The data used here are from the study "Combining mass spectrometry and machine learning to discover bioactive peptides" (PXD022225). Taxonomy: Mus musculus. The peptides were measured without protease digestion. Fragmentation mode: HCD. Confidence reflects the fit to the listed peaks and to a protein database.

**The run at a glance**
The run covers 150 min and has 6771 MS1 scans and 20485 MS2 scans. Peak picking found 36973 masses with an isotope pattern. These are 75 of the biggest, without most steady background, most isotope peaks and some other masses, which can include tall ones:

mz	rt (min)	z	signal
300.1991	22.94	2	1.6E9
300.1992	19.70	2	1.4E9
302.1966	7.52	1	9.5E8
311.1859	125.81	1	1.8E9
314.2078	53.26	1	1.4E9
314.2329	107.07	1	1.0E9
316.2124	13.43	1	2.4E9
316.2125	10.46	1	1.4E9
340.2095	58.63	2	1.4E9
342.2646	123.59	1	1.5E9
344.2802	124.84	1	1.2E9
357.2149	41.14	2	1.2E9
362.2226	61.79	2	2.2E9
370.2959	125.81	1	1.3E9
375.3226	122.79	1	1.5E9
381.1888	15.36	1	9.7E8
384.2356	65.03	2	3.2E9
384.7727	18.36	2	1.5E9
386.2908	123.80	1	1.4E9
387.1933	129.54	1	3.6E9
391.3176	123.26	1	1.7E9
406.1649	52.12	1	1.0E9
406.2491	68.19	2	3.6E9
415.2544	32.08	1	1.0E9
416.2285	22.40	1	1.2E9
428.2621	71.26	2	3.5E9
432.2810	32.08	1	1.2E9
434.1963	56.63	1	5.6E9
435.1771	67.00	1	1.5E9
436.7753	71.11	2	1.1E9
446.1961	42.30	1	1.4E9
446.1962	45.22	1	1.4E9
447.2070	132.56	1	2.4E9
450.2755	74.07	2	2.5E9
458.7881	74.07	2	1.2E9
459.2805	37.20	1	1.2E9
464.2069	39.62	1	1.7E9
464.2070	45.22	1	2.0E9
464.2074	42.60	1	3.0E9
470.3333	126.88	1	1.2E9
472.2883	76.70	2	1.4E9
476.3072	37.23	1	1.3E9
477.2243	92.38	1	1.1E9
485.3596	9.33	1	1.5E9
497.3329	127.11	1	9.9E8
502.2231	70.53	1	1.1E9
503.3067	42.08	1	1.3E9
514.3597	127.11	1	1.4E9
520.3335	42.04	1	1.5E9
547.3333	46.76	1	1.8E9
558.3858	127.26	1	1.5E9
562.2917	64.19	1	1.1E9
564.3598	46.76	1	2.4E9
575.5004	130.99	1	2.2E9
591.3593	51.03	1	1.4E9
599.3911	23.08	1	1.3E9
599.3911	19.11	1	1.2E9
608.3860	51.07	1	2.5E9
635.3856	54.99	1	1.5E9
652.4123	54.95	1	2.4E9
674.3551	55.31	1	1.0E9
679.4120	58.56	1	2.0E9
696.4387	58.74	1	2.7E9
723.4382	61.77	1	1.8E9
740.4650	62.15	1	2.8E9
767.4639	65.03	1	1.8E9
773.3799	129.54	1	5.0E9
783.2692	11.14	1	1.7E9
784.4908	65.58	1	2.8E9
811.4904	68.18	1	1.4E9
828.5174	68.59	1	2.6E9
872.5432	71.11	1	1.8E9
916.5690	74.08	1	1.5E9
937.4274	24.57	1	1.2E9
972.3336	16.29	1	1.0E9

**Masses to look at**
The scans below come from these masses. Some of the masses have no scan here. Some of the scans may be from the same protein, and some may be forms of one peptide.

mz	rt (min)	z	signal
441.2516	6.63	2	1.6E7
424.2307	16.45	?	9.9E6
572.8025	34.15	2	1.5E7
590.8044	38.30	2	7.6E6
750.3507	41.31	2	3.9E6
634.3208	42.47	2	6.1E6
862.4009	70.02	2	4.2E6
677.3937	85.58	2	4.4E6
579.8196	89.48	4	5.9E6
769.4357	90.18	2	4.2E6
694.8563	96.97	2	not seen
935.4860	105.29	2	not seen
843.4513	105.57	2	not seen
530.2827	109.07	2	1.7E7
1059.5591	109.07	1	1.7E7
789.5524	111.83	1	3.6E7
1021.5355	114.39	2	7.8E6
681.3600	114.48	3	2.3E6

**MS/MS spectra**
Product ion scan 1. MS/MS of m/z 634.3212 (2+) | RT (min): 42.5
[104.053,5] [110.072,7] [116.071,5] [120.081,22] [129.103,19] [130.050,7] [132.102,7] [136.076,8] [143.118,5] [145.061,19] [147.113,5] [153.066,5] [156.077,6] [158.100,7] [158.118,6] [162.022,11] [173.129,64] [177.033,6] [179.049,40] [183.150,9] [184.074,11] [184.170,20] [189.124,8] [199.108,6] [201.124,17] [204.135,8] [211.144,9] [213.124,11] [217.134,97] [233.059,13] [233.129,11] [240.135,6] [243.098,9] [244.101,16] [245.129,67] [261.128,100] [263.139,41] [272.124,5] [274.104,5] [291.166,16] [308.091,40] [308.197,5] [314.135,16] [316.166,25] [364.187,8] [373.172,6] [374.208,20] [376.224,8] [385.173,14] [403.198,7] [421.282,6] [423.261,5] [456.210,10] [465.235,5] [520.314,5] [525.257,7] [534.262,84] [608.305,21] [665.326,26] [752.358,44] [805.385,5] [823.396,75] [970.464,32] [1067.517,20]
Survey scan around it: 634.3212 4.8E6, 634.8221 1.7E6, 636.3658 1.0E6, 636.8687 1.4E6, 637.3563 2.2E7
First choice: SLPFASGPGYSGK (0.99)
From: N-acetyltransferase family 8 member 2 (Nat8f2, Q8CHQ9)
Assignments:
- 534.262: y(11)(2+)
- 823.396: y(9)
- 173.129: a(2)
- 752.358: y(8)
- 970.464: y(10)
- 665.326: y(7)
- 316.166: int(PFA)
- 120.081: Imm-F
- 608.305: y(6)
- 1067.517: y(11)
- 129.103: y(1)-H2O
- 201.124: b(2)
- 291.166: y(3)
- 136.076: Imm-Y
- 204.135: y(2)
- 525.257: y(11)-H2O(2+)
- 403.198: y(9)-H2O(2+)
- 805.385: y(9)-H2O
- 147.113: y(1)

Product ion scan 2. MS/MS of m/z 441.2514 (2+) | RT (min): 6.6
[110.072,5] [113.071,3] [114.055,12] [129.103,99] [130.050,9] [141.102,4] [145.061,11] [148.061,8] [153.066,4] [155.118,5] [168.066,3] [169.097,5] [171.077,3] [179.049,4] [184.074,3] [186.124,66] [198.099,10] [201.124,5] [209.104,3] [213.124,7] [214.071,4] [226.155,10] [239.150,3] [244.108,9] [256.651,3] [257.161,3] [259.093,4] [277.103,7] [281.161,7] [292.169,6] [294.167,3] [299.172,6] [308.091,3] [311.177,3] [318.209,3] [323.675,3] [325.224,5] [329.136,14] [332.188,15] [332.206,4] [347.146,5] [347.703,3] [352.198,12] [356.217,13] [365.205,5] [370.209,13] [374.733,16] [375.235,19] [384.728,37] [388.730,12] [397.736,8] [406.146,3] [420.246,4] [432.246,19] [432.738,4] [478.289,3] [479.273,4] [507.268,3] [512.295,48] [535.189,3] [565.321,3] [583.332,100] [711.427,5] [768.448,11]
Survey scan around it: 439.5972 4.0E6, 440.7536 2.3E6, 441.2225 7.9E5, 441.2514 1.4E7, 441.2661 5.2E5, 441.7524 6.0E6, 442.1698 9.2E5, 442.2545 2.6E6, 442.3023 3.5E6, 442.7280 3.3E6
First choice: (ac)-AGKAHRLS (0.99)
From: Pterin-4-alpha-carbinolamine dehydratase (Pcbd1, P61458)
Assignments:
- 583.332: y(5)
- 186.124: int(GK)
- 512.295: y(4)
- 384.728: y(7)(2+)
- 432.246: precursor-H2O(2+)
- 375.235: y(3)
- 332.188: b(6)(2+)
- 356.217: y(6)(2+)
- 370.209: b(4)
- 388.730: b(7)(2+)
- 114.055: b(1)
- 352.198: b(4)-H2O
- 768.448: y(7)
- 281.161: b(3)-H2O
- 292.169: y(5)(2+)
- 299.172: b(3)
- 201.124: y(2)-H2O
- 711.427: y(6)
- 110.072: Imm-H
- 365.205: int(AHR)
- 153.066: b(2)-H2O
- 432.738: precursor-NH3(2+)
- 479.273: a(5)
- 565.321: y(5)-H2O
- 478.289: int(AHRL)
- 323.675: b(6)-NH3(2+)
- 209.104: int(AH)
- 347.703: y(6)-NH3(2+)
- 507.268: b(5)
- 171.077: b(2)
- 257.161: int(GKA)
- 294.167: int(HR)
- 256.651: y(4)(2+)

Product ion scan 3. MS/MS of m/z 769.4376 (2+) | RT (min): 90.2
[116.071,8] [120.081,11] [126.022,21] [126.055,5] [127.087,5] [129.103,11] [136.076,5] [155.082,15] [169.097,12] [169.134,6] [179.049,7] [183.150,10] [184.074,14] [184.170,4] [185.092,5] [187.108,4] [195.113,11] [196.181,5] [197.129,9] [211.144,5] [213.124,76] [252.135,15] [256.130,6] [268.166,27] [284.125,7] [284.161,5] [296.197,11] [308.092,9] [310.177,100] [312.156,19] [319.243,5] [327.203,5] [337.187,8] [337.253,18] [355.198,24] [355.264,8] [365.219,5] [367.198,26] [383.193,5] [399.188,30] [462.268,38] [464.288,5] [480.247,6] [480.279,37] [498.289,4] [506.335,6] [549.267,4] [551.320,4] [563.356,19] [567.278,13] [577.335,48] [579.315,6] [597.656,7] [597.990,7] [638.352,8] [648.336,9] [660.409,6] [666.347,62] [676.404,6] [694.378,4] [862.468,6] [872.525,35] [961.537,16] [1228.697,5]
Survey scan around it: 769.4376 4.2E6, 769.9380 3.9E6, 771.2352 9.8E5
First choice: SPVDPAVPVVPIGPPP (0.99)
From: Pyruvate carboxylase, mitochondrial (Pc, Q05920)
Assignments:
- 310.177: y(3)
- 213.124: y(2)
- 666.347: b(7)
- 577.335: y(6)
- 480.279: y(5)
- 872.525: y(9)
- 399.188: b(4)
- 268.166: int(PAV)
- 367.198: y(4)
- 563.356: int(PAVPVV)
- 312.156: int(PVD)
- 961.537: b(10)
- 252.135: int(GPP)
- 155.082: int(GP)
- 567.278: b(6)
- 169.097: int(PA)
- 296.197: int(VPV)
- 195.113: y(2)-H2O
- 183.150: int(PI-CO)
- 197.129: int(PV)
- 648.336: b(7)-H2O
- 116.071: y(1)
- 638.352: a(7)
- 284.125: int(DPA)
- 862.468: b(9)
- 506.335: int(PVVPI)
- 676.404: y(7)
- 169.134: int(PV-CO)
- 480.247: int(PVDPA)
- 579.315: int(PVDPAV)
- 185.092: b(2)
- 383.193: int(VDPA)
- 127.087: int(GP-CO)
- 211.144: int(PI)
- 1228.697: b(13)
- 464.288: int(PAVPV)
- 365.219: int(PAVP)
- 284.161: b(3)
- 549.267: b(6)-H2O

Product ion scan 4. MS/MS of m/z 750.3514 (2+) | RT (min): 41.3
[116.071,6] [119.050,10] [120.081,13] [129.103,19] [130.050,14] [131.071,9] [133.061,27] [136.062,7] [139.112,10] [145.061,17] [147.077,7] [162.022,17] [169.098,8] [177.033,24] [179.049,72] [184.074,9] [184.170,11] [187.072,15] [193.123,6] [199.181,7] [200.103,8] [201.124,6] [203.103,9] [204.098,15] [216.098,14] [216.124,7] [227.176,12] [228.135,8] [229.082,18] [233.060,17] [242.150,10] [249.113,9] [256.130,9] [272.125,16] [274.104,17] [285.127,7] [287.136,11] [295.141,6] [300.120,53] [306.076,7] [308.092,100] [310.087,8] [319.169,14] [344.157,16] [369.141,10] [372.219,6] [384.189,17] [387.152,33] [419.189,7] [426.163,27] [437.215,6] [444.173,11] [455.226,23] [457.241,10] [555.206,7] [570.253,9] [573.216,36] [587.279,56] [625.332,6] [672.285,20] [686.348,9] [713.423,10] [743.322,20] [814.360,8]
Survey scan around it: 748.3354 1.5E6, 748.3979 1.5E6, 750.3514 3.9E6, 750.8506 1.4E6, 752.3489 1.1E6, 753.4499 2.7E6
First choice: (ac)-ADASGEVAAVPASGAAN (0.99)
From: Conserved oligomeric Golgi complex subunit 6 (Cog6, Q8R3I3)
Assignments:
- 587.279: y(7)
- 300.120: b(3)
- 573.216: b(6)
- 387.152: b(4)
- 426.163: b(5)-H2O
- 133.061: y(1)
- 455.226: int(PASGAA)
- 743.322: b(8)
- 672.285: b(7)
- 229.082: b(2)
- 274.104: int(DAS)
- 384.189: int(PASGA)
- 272.125: a(3)
- 204.098: y(2)
- 187.072: y(2)-NH3
- 216.098: int(ASG)
- 444.173: b(5)
- 287.136: int(ASGA)
- 369.141: b(4)-H2O
- 242.150: int(VAA)
- 686.348: y(8)
- 256.130: int(PAS)
- 570.253: y(7)-NH3
- 814.360: b(9)
- 200.103: int(GAA)
- 555.206: b(6)-H2O
- 419.189: y(5)

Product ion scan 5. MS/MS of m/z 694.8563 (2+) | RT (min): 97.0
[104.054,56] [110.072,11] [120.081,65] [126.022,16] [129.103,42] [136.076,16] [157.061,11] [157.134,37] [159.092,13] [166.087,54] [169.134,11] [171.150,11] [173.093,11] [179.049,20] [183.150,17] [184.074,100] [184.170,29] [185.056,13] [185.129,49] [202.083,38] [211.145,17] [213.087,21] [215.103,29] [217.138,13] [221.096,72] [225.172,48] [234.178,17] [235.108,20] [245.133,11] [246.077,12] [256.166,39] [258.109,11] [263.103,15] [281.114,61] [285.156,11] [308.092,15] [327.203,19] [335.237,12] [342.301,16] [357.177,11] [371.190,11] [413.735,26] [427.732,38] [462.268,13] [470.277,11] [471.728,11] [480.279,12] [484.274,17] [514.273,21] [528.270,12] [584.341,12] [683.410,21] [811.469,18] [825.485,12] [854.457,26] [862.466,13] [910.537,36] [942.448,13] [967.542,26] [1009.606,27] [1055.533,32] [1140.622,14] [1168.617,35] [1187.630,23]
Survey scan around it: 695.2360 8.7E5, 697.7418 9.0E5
First choice: SNPDLMRQLIMA (0.90)
From: Ubiquilin-2 (Ubqln2, Q9QZM0) (or a close relative)
Assignments:
- 184.074: b(2)-H2O
- 221.096: y(2)
- 104.054: Imm-M
- 202.083: b(2)
- 1168.617: b(10)
- 1055.533: b(9)
- 1187.630: y(10)
- 1140.622: a(10)
- 862.466: y(7)
- 185.056: b(2)-NH3
- 942.448: b(8)
- 528.270: b(9)(2+)
- 471.728: b(8)(2+)

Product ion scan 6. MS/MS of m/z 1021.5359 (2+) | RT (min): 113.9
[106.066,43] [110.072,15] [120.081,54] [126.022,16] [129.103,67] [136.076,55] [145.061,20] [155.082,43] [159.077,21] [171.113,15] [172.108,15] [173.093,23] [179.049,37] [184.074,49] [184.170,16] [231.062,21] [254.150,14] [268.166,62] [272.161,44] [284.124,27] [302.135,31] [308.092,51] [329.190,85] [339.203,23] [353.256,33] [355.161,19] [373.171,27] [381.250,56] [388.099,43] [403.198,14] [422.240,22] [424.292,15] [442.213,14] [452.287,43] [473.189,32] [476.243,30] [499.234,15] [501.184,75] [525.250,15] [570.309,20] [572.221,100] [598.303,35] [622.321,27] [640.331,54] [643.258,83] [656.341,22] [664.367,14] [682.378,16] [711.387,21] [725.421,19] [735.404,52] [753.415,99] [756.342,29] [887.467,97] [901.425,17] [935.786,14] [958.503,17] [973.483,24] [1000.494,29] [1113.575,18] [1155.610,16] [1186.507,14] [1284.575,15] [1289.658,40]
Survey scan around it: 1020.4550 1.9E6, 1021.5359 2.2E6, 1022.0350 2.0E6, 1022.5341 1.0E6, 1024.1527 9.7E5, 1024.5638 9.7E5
First choice: ATEAPGLIPSFAPGVGMGVLGT (0.90)
From: Ubiquilin-2 (Ubqln2, Q9QZM0)
Assignments:
- 753.415: b(8)
- 887.467: y(10)
- 268.166: int(PGL)
- 381.250: int(PGLI)
- 120.081: Imm-F
- 640.331: b(7)
- 735.404: b(8)-H2O
- 272.161: y(3)-H2O
- 155.082: b(2)-H2O
- 1289.658: y(14)
- 302.135: b(3)
- 284.124: b(3)-H2O
- 622.321: b(7)-H2O
- 373.171: b(4)
- 339.203: int(APGL)
- 173.093: b(2)
- 159.077: y(2)-H2O
- 725.421: a(8)
- 355.161: b(4)-H2O
- 958.503: y(11)
- 1155.610: b(12)
- 499.234: int(PGVGMG)
- 403.198: int(PSFA)
- 254.150: int(PGV)
- 442.213: int(PGVGM)
Probable co-eluting peptide: DDELTALVVDNGSGMCKAGF [z=2] - b(2) 231.062, y(4) 422.240, b(4) 473.189, y(5) 525.250, y(13) 1284.575

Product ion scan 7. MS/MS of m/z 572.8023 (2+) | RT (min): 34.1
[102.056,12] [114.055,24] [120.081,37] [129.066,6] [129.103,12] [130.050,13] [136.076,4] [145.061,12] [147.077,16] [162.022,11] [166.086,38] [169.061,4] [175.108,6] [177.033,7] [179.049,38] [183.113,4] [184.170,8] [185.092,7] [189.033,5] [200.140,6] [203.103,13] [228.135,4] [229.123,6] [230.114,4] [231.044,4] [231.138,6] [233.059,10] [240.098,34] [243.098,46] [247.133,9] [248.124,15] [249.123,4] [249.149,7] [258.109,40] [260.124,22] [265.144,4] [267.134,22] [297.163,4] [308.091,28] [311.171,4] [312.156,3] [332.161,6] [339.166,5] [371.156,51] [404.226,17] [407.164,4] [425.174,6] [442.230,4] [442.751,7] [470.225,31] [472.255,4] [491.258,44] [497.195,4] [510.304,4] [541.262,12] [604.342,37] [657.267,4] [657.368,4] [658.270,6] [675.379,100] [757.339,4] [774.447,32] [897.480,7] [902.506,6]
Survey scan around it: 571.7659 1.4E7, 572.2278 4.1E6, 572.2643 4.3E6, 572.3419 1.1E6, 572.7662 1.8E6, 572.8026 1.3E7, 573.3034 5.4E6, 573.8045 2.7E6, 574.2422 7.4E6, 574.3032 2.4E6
First choice: (ac)-AEQVALSRTQ (0.99)
From: Glucose-6-phosphate 1-dehydrogenase X (G6pdx, Q00612)
Assignments:
- 675.379: y(6)
- 371.156: b(3)
- 243.098: b(2)
- 491.258: y(4)
- 258.109: int(EQ)
- 604.342: y(5)
- 240.098: int(EQ-H2O)
- 774.447: y(7)
- 470.225: b(4)
- 114.055: b(1)
- 404.226: y(3)
- 147.077: y(1)
- 248.124: y(2)
- 130.050: y(1)-NH3
- 102.056: Imm-E
- 541.262: b(5)
- 442.751: y(8)-H2O(2+)
- 897.480: b(8)
- 200.140: int(QV-CO)
- 129.066: y(1)-H2O
- 902.506: y(8)
- 442.230: a(4)
- 228.135: int(QV)
- 657.368: y(6)-H2O
- 230.114: y(2)-H2O

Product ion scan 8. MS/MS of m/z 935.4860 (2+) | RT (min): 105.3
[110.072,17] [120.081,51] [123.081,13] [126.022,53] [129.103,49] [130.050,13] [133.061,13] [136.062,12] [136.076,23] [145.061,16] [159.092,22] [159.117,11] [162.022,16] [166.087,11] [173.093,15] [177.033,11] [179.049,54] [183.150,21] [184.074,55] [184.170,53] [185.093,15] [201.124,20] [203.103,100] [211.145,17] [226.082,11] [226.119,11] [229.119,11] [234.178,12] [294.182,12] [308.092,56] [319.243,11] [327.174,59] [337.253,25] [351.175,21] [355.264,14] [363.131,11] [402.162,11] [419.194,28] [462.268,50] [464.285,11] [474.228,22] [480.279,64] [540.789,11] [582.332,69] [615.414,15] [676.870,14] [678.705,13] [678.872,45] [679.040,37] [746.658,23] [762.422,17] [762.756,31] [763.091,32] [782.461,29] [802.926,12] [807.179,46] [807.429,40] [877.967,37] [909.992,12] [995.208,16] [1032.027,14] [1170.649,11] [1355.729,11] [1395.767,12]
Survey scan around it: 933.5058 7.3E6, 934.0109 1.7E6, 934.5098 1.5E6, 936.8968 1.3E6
First choice: ATGGDINAAIERLLGSQPS (0.90)
From: Ubiquilin-2 (Ubqln2, Q9QZM0) (or a close relative)
Assignments:
- 203.103: y(2)
- 185.093: y(2)-H2O
- 173.093: b(2)
- 1395.767: b(14)
- 402.162: b(5)
- 1170.649: y(11)
- 1355.729: y(13)

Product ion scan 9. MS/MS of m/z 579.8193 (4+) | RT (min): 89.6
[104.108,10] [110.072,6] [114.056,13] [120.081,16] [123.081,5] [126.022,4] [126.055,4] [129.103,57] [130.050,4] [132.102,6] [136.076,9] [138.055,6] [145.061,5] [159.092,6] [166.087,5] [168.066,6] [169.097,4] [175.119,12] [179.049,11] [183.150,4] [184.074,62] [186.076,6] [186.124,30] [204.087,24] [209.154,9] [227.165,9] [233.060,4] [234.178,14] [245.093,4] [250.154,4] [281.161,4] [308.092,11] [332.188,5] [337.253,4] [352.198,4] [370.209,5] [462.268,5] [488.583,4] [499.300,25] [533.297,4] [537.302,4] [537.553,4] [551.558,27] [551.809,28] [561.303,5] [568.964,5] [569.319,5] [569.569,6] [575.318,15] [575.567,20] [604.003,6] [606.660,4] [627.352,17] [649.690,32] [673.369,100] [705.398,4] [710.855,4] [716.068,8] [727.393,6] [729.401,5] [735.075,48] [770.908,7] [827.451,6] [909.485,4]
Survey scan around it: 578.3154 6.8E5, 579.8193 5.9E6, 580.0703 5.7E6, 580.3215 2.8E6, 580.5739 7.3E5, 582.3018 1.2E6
Compared with scan 2, this peptide measures about 1434.76 Da heavier. Shared peaks include that scan's b(1), b(4) and b(6)(2+).
First choice: (ac)-AGKAHRLSAEERDQLLPNLR (0.99)
From: Pterin-4-alpha-carbinolamine dehydratase (Pcbd1, P61458)
Assignments:
- 673.369: y(17)(3+)
- 735.075: y(19)(3+)
- 649.690: y(16)(3+)
- 186.124: int(GK)
- 551.809: y(19)(4+) iso1
- 551.558: y(19)(4+)
- 499.300: y(4)
- 575.567: precursor-NH3(4+)
- 627.352: y(10)(2+)
- 575.318: precursor-H2O(4+)
- 114.056: b(1)
- 175.119: y(1)
- 716.068: y(18)(3+)
- 770.908: y(13)(2+)
- 604.003: y(15)(3+)
- 727.393: y(12)(2+)
- 110.072: Imm-H
- 827.451: y(14)(2+)
- 370.209: b(4)
- 332.188: b(6)(2+)
- 568.964: b(15)(3+)
- 488.583: b(13)(3+)
- 281.161: b(3)-H2O
- 606.660: b(16)(3+)
- 352.198: b(4)-H2O
- 250.154: y(4)(2+)
- 537.553: y(18)(4+) iso1
- 909.485: b(16)(2+)
- 537.302: y(18)(4+)

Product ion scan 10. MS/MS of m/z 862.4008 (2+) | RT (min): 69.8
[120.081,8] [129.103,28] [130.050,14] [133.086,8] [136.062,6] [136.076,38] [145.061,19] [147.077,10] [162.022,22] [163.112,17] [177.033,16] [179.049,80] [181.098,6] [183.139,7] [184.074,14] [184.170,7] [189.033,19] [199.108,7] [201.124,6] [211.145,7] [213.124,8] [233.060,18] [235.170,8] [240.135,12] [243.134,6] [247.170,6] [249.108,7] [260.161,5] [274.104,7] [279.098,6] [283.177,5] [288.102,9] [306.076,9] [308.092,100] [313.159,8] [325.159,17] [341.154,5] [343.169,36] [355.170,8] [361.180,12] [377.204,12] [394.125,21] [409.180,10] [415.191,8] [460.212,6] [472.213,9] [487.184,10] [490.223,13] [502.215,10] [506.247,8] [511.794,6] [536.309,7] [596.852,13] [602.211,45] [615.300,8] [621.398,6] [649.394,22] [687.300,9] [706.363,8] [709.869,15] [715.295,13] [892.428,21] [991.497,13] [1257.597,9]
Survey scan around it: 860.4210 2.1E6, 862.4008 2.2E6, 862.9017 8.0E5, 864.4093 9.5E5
First choice: EPYDDIVGETVEKTE (0.90)
From: Microtubule-associated protein 4 (Map4, P27546)
Assignments:
- 602.211: b(5)-H2O
- 136.076: Imm-Y
- 394.125: int(YDD)
- 892.428: y(8)
- 130.050: y(1)-H2O
- 991.497: y(9)
- 715.295: b(6)-H2O
- 377.204: y(3)
- 487.184: b(4)-H2O
- 506.247: y(4)
- 706.363: y(6)
- 249.108: y(2)
- 199.108: a(2)

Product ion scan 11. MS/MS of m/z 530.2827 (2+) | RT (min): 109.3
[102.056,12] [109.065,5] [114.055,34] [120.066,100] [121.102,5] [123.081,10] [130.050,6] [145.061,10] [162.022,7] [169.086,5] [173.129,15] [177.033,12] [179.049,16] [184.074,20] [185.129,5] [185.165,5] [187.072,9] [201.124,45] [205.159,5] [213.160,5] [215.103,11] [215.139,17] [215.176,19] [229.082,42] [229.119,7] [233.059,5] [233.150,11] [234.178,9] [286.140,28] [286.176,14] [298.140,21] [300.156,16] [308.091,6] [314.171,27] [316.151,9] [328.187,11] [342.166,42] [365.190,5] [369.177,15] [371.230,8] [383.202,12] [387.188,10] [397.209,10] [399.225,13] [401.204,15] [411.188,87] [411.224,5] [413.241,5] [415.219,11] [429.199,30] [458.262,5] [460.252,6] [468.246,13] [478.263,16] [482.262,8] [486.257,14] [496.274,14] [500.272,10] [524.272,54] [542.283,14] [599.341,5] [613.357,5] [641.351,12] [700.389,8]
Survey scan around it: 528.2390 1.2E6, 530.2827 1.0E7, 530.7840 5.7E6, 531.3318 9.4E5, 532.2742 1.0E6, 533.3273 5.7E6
First choice: (ac)-ADLSLVDALT (0.99)
From: Microtubule-associated protein 4 (Map4, P27546)
Assignments:
- 120.066: y(1)
- 411.188: b(4)-H2O
- 524.272: b(5)-H2O
- 201.124: int(LS)
- 342.166: b(3)
- 229.082: b(2)
- 114.055: b(1)
- 429.199: b(4)
- 286.140: int(VDA)
- 314.171: a(3)
- 298.140: int(DLS-H2O)
- 215.139: y(2)-H2O
- 300.156: int(DAL)
- 401.204: y(4)-H2O
- 173.129: int(LS-CO)
- 286.176: y(3)-H2O
- 542.283: b(5)
- 399.225: int(LVDA)
- 102.056: y(1)-H2O
- 641.351: b(6)
- 328.187: int(LVD)
- 415.219: int(SLVD)
- 215.103: int(VD)
- 233.150: y(2)
- 500.272: y(5)-H2O
- 187.072: int(DA)
- 316.151: int(DLS)
- 700.389: y(7)-H2O
- 229.119: int(DL)
- 613.357: y(6)-H2O
- 185.129: int(AL)
- 185.165: int(LV-CO)
- 213.160: int(LV)

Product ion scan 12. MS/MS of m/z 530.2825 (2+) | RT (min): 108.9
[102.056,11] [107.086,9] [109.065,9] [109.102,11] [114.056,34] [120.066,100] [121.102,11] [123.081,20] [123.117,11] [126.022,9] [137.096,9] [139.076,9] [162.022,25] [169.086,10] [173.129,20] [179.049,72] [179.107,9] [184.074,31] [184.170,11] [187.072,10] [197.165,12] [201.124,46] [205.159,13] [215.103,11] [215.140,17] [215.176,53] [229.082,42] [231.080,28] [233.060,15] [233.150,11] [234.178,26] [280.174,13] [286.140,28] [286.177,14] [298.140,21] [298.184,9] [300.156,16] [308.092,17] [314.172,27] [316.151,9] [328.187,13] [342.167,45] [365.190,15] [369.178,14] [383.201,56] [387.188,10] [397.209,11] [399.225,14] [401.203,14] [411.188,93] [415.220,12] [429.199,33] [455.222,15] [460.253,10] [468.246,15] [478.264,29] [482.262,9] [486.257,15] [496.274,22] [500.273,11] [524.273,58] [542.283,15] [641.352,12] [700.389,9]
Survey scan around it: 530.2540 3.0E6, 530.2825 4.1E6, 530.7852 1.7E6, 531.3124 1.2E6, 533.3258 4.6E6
Same precursor as scan 11 and at about the same time. Shared peaks include that scan's b(1), b(2), b(3), b(4), b(5), b(6), y(1) and y(2).
First choice: (ac)-ADLSLVDALT (0.99)
From: Microtubule-associated protein 4 (Map4, P27546)
Assignments:
- 120.066: y(1)
- 411.188: b(4)-H2O
- 524.273: b(5)-H2O
- 342.167: b(3)
- 229.082: b(2)
- 114.056: b(1)
- 429.199: b(4)
- 286.140: int(VDA)
- 314.172: a(3)
- 298.140: int(DLS-H2O)
- 215.140: y(2)-H2O
- 300.156: int(DAL)
- 542.283: b(5)
- 286.177: y(3)-H2O
- 401.203: y(4)-H2O
- 399.225: int(LVDA)
- 328.187: int(LVD)
- 641.352: b(6)
- 415.220: int(SLVD)
- 500.273: y(5)-H2O
- 233.150: y(2)
- 102.056: y(1)-H2O
- 316.151: int(DLS)
- 700.389: y(7)-H2O

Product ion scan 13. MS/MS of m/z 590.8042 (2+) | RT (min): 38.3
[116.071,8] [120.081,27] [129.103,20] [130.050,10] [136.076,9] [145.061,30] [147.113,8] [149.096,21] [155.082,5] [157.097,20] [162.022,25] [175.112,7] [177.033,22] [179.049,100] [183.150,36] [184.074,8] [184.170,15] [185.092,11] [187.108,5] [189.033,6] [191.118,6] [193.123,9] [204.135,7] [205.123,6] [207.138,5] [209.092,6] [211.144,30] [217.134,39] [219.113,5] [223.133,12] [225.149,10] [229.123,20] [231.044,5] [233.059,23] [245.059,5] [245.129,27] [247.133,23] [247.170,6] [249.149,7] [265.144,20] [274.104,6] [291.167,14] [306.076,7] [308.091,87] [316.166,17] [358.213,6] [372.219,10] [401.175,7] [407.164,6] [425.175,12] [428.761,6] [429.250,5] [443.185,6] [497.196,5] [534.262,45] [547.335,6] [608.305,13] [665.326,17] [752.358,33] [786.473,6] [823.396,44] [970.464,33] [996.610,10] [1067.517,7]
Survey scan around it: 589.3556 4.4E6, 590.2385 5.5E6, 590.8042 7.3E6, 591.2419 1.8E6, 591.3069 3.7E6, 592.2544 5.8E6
Against scan 1, the neutral mass is about 87.03 Da lighter. Recurring here: that scan's y(3), y(6), y(7), y(8), y(9), y(10), y(11) and y(11)(2+).
First choice: LPFASGPGYSGK (0.99)
From: N-acetyltransferase family 8 member 2 (Nat8f2, Q8CHQ9)
Assignments:
- 534.262: y(11)(2+)
- 823.396: y(9)
- 183.150: a(2)
- 970.464: y(10)
- 752.358: y(8)
- 211.144: b(2)
- 120.081: Imm-F
- 129.103: y(1)-H2O
- 316.166: int(PFA)
- 665.326: y(7)
- 291.167: y(3)
- 608.305: y(6)
- 136.076: Imm-Y
- 147.113: y(1)
- 1067.517: y(11)
- 204.135: y(2)
- 358.213: b(3)
- 187.108: y(2)-NH3
- 429.250: b(4)

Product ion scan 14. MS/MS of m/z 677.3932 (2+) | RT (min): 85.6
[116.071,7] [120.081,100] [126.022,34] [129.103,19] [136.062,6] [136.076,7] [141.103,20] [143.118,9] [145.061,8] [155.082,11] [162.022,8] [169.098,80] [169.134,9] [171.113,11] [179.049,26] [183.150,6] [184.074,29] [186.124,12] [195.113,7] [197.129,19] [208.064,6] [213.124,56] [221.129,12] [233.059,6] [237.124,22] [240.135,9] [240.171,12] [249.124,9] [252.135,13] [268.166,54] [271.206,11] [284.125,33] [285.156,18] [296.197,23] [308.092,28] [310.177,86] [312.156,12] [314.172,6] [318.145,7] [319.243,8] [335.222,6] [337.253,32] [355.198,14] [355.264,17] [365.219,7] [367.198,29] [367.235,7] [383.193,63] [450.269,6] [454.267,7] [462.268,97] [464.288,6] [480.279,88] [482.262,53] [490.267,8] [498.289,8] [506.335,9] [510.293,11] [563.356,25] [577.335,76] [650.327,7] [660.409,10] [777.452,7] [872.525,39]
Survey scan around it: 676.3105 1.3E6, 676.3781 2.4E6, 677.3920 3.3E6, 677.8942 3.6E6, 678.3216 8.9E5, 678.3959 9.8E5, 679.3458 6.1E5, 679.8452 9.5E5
Relative to scan 3, the neutral mass is about 184.09 Da lighter. Recurring here: that scan's y(1), y(2), y(3), y(4), y(5), y(6) and y(9). Shifted by that mass: that scan's b(6) to 383.193 (b(4) here), b(7) to 482.262 (b(5) here), b(10) to 777.452 (b(8) here).
First choice: VDPAVPVVPIGPPP (0.98)
From: Pyruvate carboxylase, mitochondrial (Pc, Q05920)
Assignments:
- 462.268: int(PIGPP)
- 480.279: y(5)
- 310.177: y(3)
- 577.335: y(6)
- 383.193: b(4)
- 213.124: y(2)
- 268.166: int(PAV)
- 482.262: b(5)
- 872.525: y(9)
- 284.125: int(DPA)
- 367.198: y(4)
- 563.356: int(PAVPVV)
- 296.197: int(VPV)
- 355.198: a(4)
- 252.135: int(GPP)
- 312.156: b(3)
- 506.335: int(PVVPI)
- 116.071: y(1)
- 195.113: y(2)-H2O
- 454.267: a(5)
- 365.219: int(PAVP)
- 777.452: b(8)
- 367.235: int(AVPV)
- 464.288: int(PAVPV)

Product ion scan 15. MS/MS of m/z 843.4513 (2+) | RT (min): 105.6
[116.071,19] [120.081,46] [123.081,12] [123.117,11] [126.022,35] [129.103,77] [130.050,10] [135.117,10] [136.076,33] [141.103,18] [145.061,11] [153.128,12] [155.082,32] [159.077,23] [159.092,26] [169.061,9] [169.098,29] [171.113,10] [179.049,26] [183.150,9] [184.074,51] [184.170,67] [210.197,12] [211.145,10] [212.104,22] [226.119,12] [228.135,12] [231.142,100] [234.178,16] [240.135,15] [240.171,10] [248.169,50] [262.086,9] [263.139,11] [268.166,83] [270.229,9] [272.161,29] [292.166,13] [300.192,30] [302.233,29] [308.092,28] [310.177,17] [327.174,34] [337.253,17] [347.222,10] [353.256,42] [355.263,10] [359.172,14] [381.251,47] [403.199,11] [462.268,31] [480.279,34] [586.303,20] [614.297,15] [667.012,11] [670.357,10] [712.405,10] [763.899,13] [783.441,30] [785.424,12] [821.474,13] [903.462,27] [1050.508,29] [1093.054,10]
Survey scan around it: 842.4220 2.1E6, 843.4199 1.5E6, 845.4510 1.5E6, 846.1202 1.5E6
First choice: PGLIPSFAPGVGM(ox)GVLGT (0.90)
From: Ubiquilin-2 (Ubqln2, Q9QZM0)
Assignments:
- 268.166: b(3)
- 381.251: b(4)
- 120.081: Imm-F
- 353.256: a(4)
- 155.082: b(2)
- 783.441: b(8)
- 272.161: y(3)-H2O
- 903.462: y(10)
- 159.077: y(2)-H2O
- 226.119: int(APG)
- 403.199: int(PSFA)
- 712.405: b(7)
- 240.171: a(3)
- 262.086: int(GM(ox)G)

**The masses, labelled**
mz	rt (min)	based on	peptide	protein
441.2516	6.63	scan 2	(ac)-AGKAHRLS	Pcbd1
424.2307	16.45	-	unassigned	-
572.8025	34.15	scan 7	(ac)-AEQVALSRTQ	G6pdx
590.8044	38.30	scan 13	LPFASGPGYSGK	Nat8f2
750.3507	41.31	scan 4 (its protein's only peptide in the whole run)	(ac)-ADASGEVAAVPASGAAN	Cog6 (rests on one peptide)
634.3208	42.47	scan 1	SLPFASGPGYSGK	Nat8f2
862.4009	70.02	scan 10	EPYDDIVGETVEKTE	Map4
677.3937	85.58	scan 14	VDPAVPVVPIGPPP	Pc
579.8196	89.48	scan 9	(ac)-AGKAHRLSAEERDQLLPNLR	Pcbd1
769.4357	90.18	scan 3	SPVDPAVPVVPIGPPP	Pc
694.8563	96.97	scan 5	SNPDLMRQLIMA	Ubqln2 (or a close relative)
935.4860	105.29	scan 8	ATGGDINAAIERLLGSQPS	Ubqln2 (or a close relative)
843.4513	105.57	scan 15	PGLIPSFAPGVGM(ox)GVLGT	Ubqln2
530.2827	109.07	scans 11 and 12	(ac)-ADLSLVDALT	Map4
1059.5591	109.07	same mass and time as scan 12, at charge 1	(ac)-ADLSLVDALT	Map4
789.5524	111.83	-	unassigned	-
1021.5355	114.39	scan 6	ATEAPGLIPSFAPGVGMGVLGT	Ubqln2
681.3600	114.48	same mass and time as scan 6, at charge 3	ATEAPGLIPSFAPGVGMGVLGT	Ubqln2

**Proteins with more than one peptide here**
- Scans 1 and 13: 2 peptides of N-acetyltransferase family 8 member 2 (Nat8f2, Q8CHQ9). These scans cover residues 217-229 of its 238 residues.
- Scans 2 and 9: 2 peptides of Pterin-4-alpha-carbinolamine dehydratase (Pcbd1, P61458). These scans cover residues 2-21 of its 104 residues.
- Scans 3 and 14: 2 peptides of Pyruvate carboxylase, mitochondrial (Pc, Q05920). These scans cover residues 523-538 of its 1178 residues.
- Scans 5, 6, 8 and 15: 4 peptides of Ubiquilin-2 (Ubqln2, Q9QZM0). These scans cover residues 207-218, 480-501 and 620-638 of its 638 residues. 2 of the peptides could also come from a close relative.
- Scans 10, 11 and 12: 2 peptides of Microtubule-associated protein 4 (Map4, P27546). These scans cover residues 2-11 and 32-46 of its 1125 residues.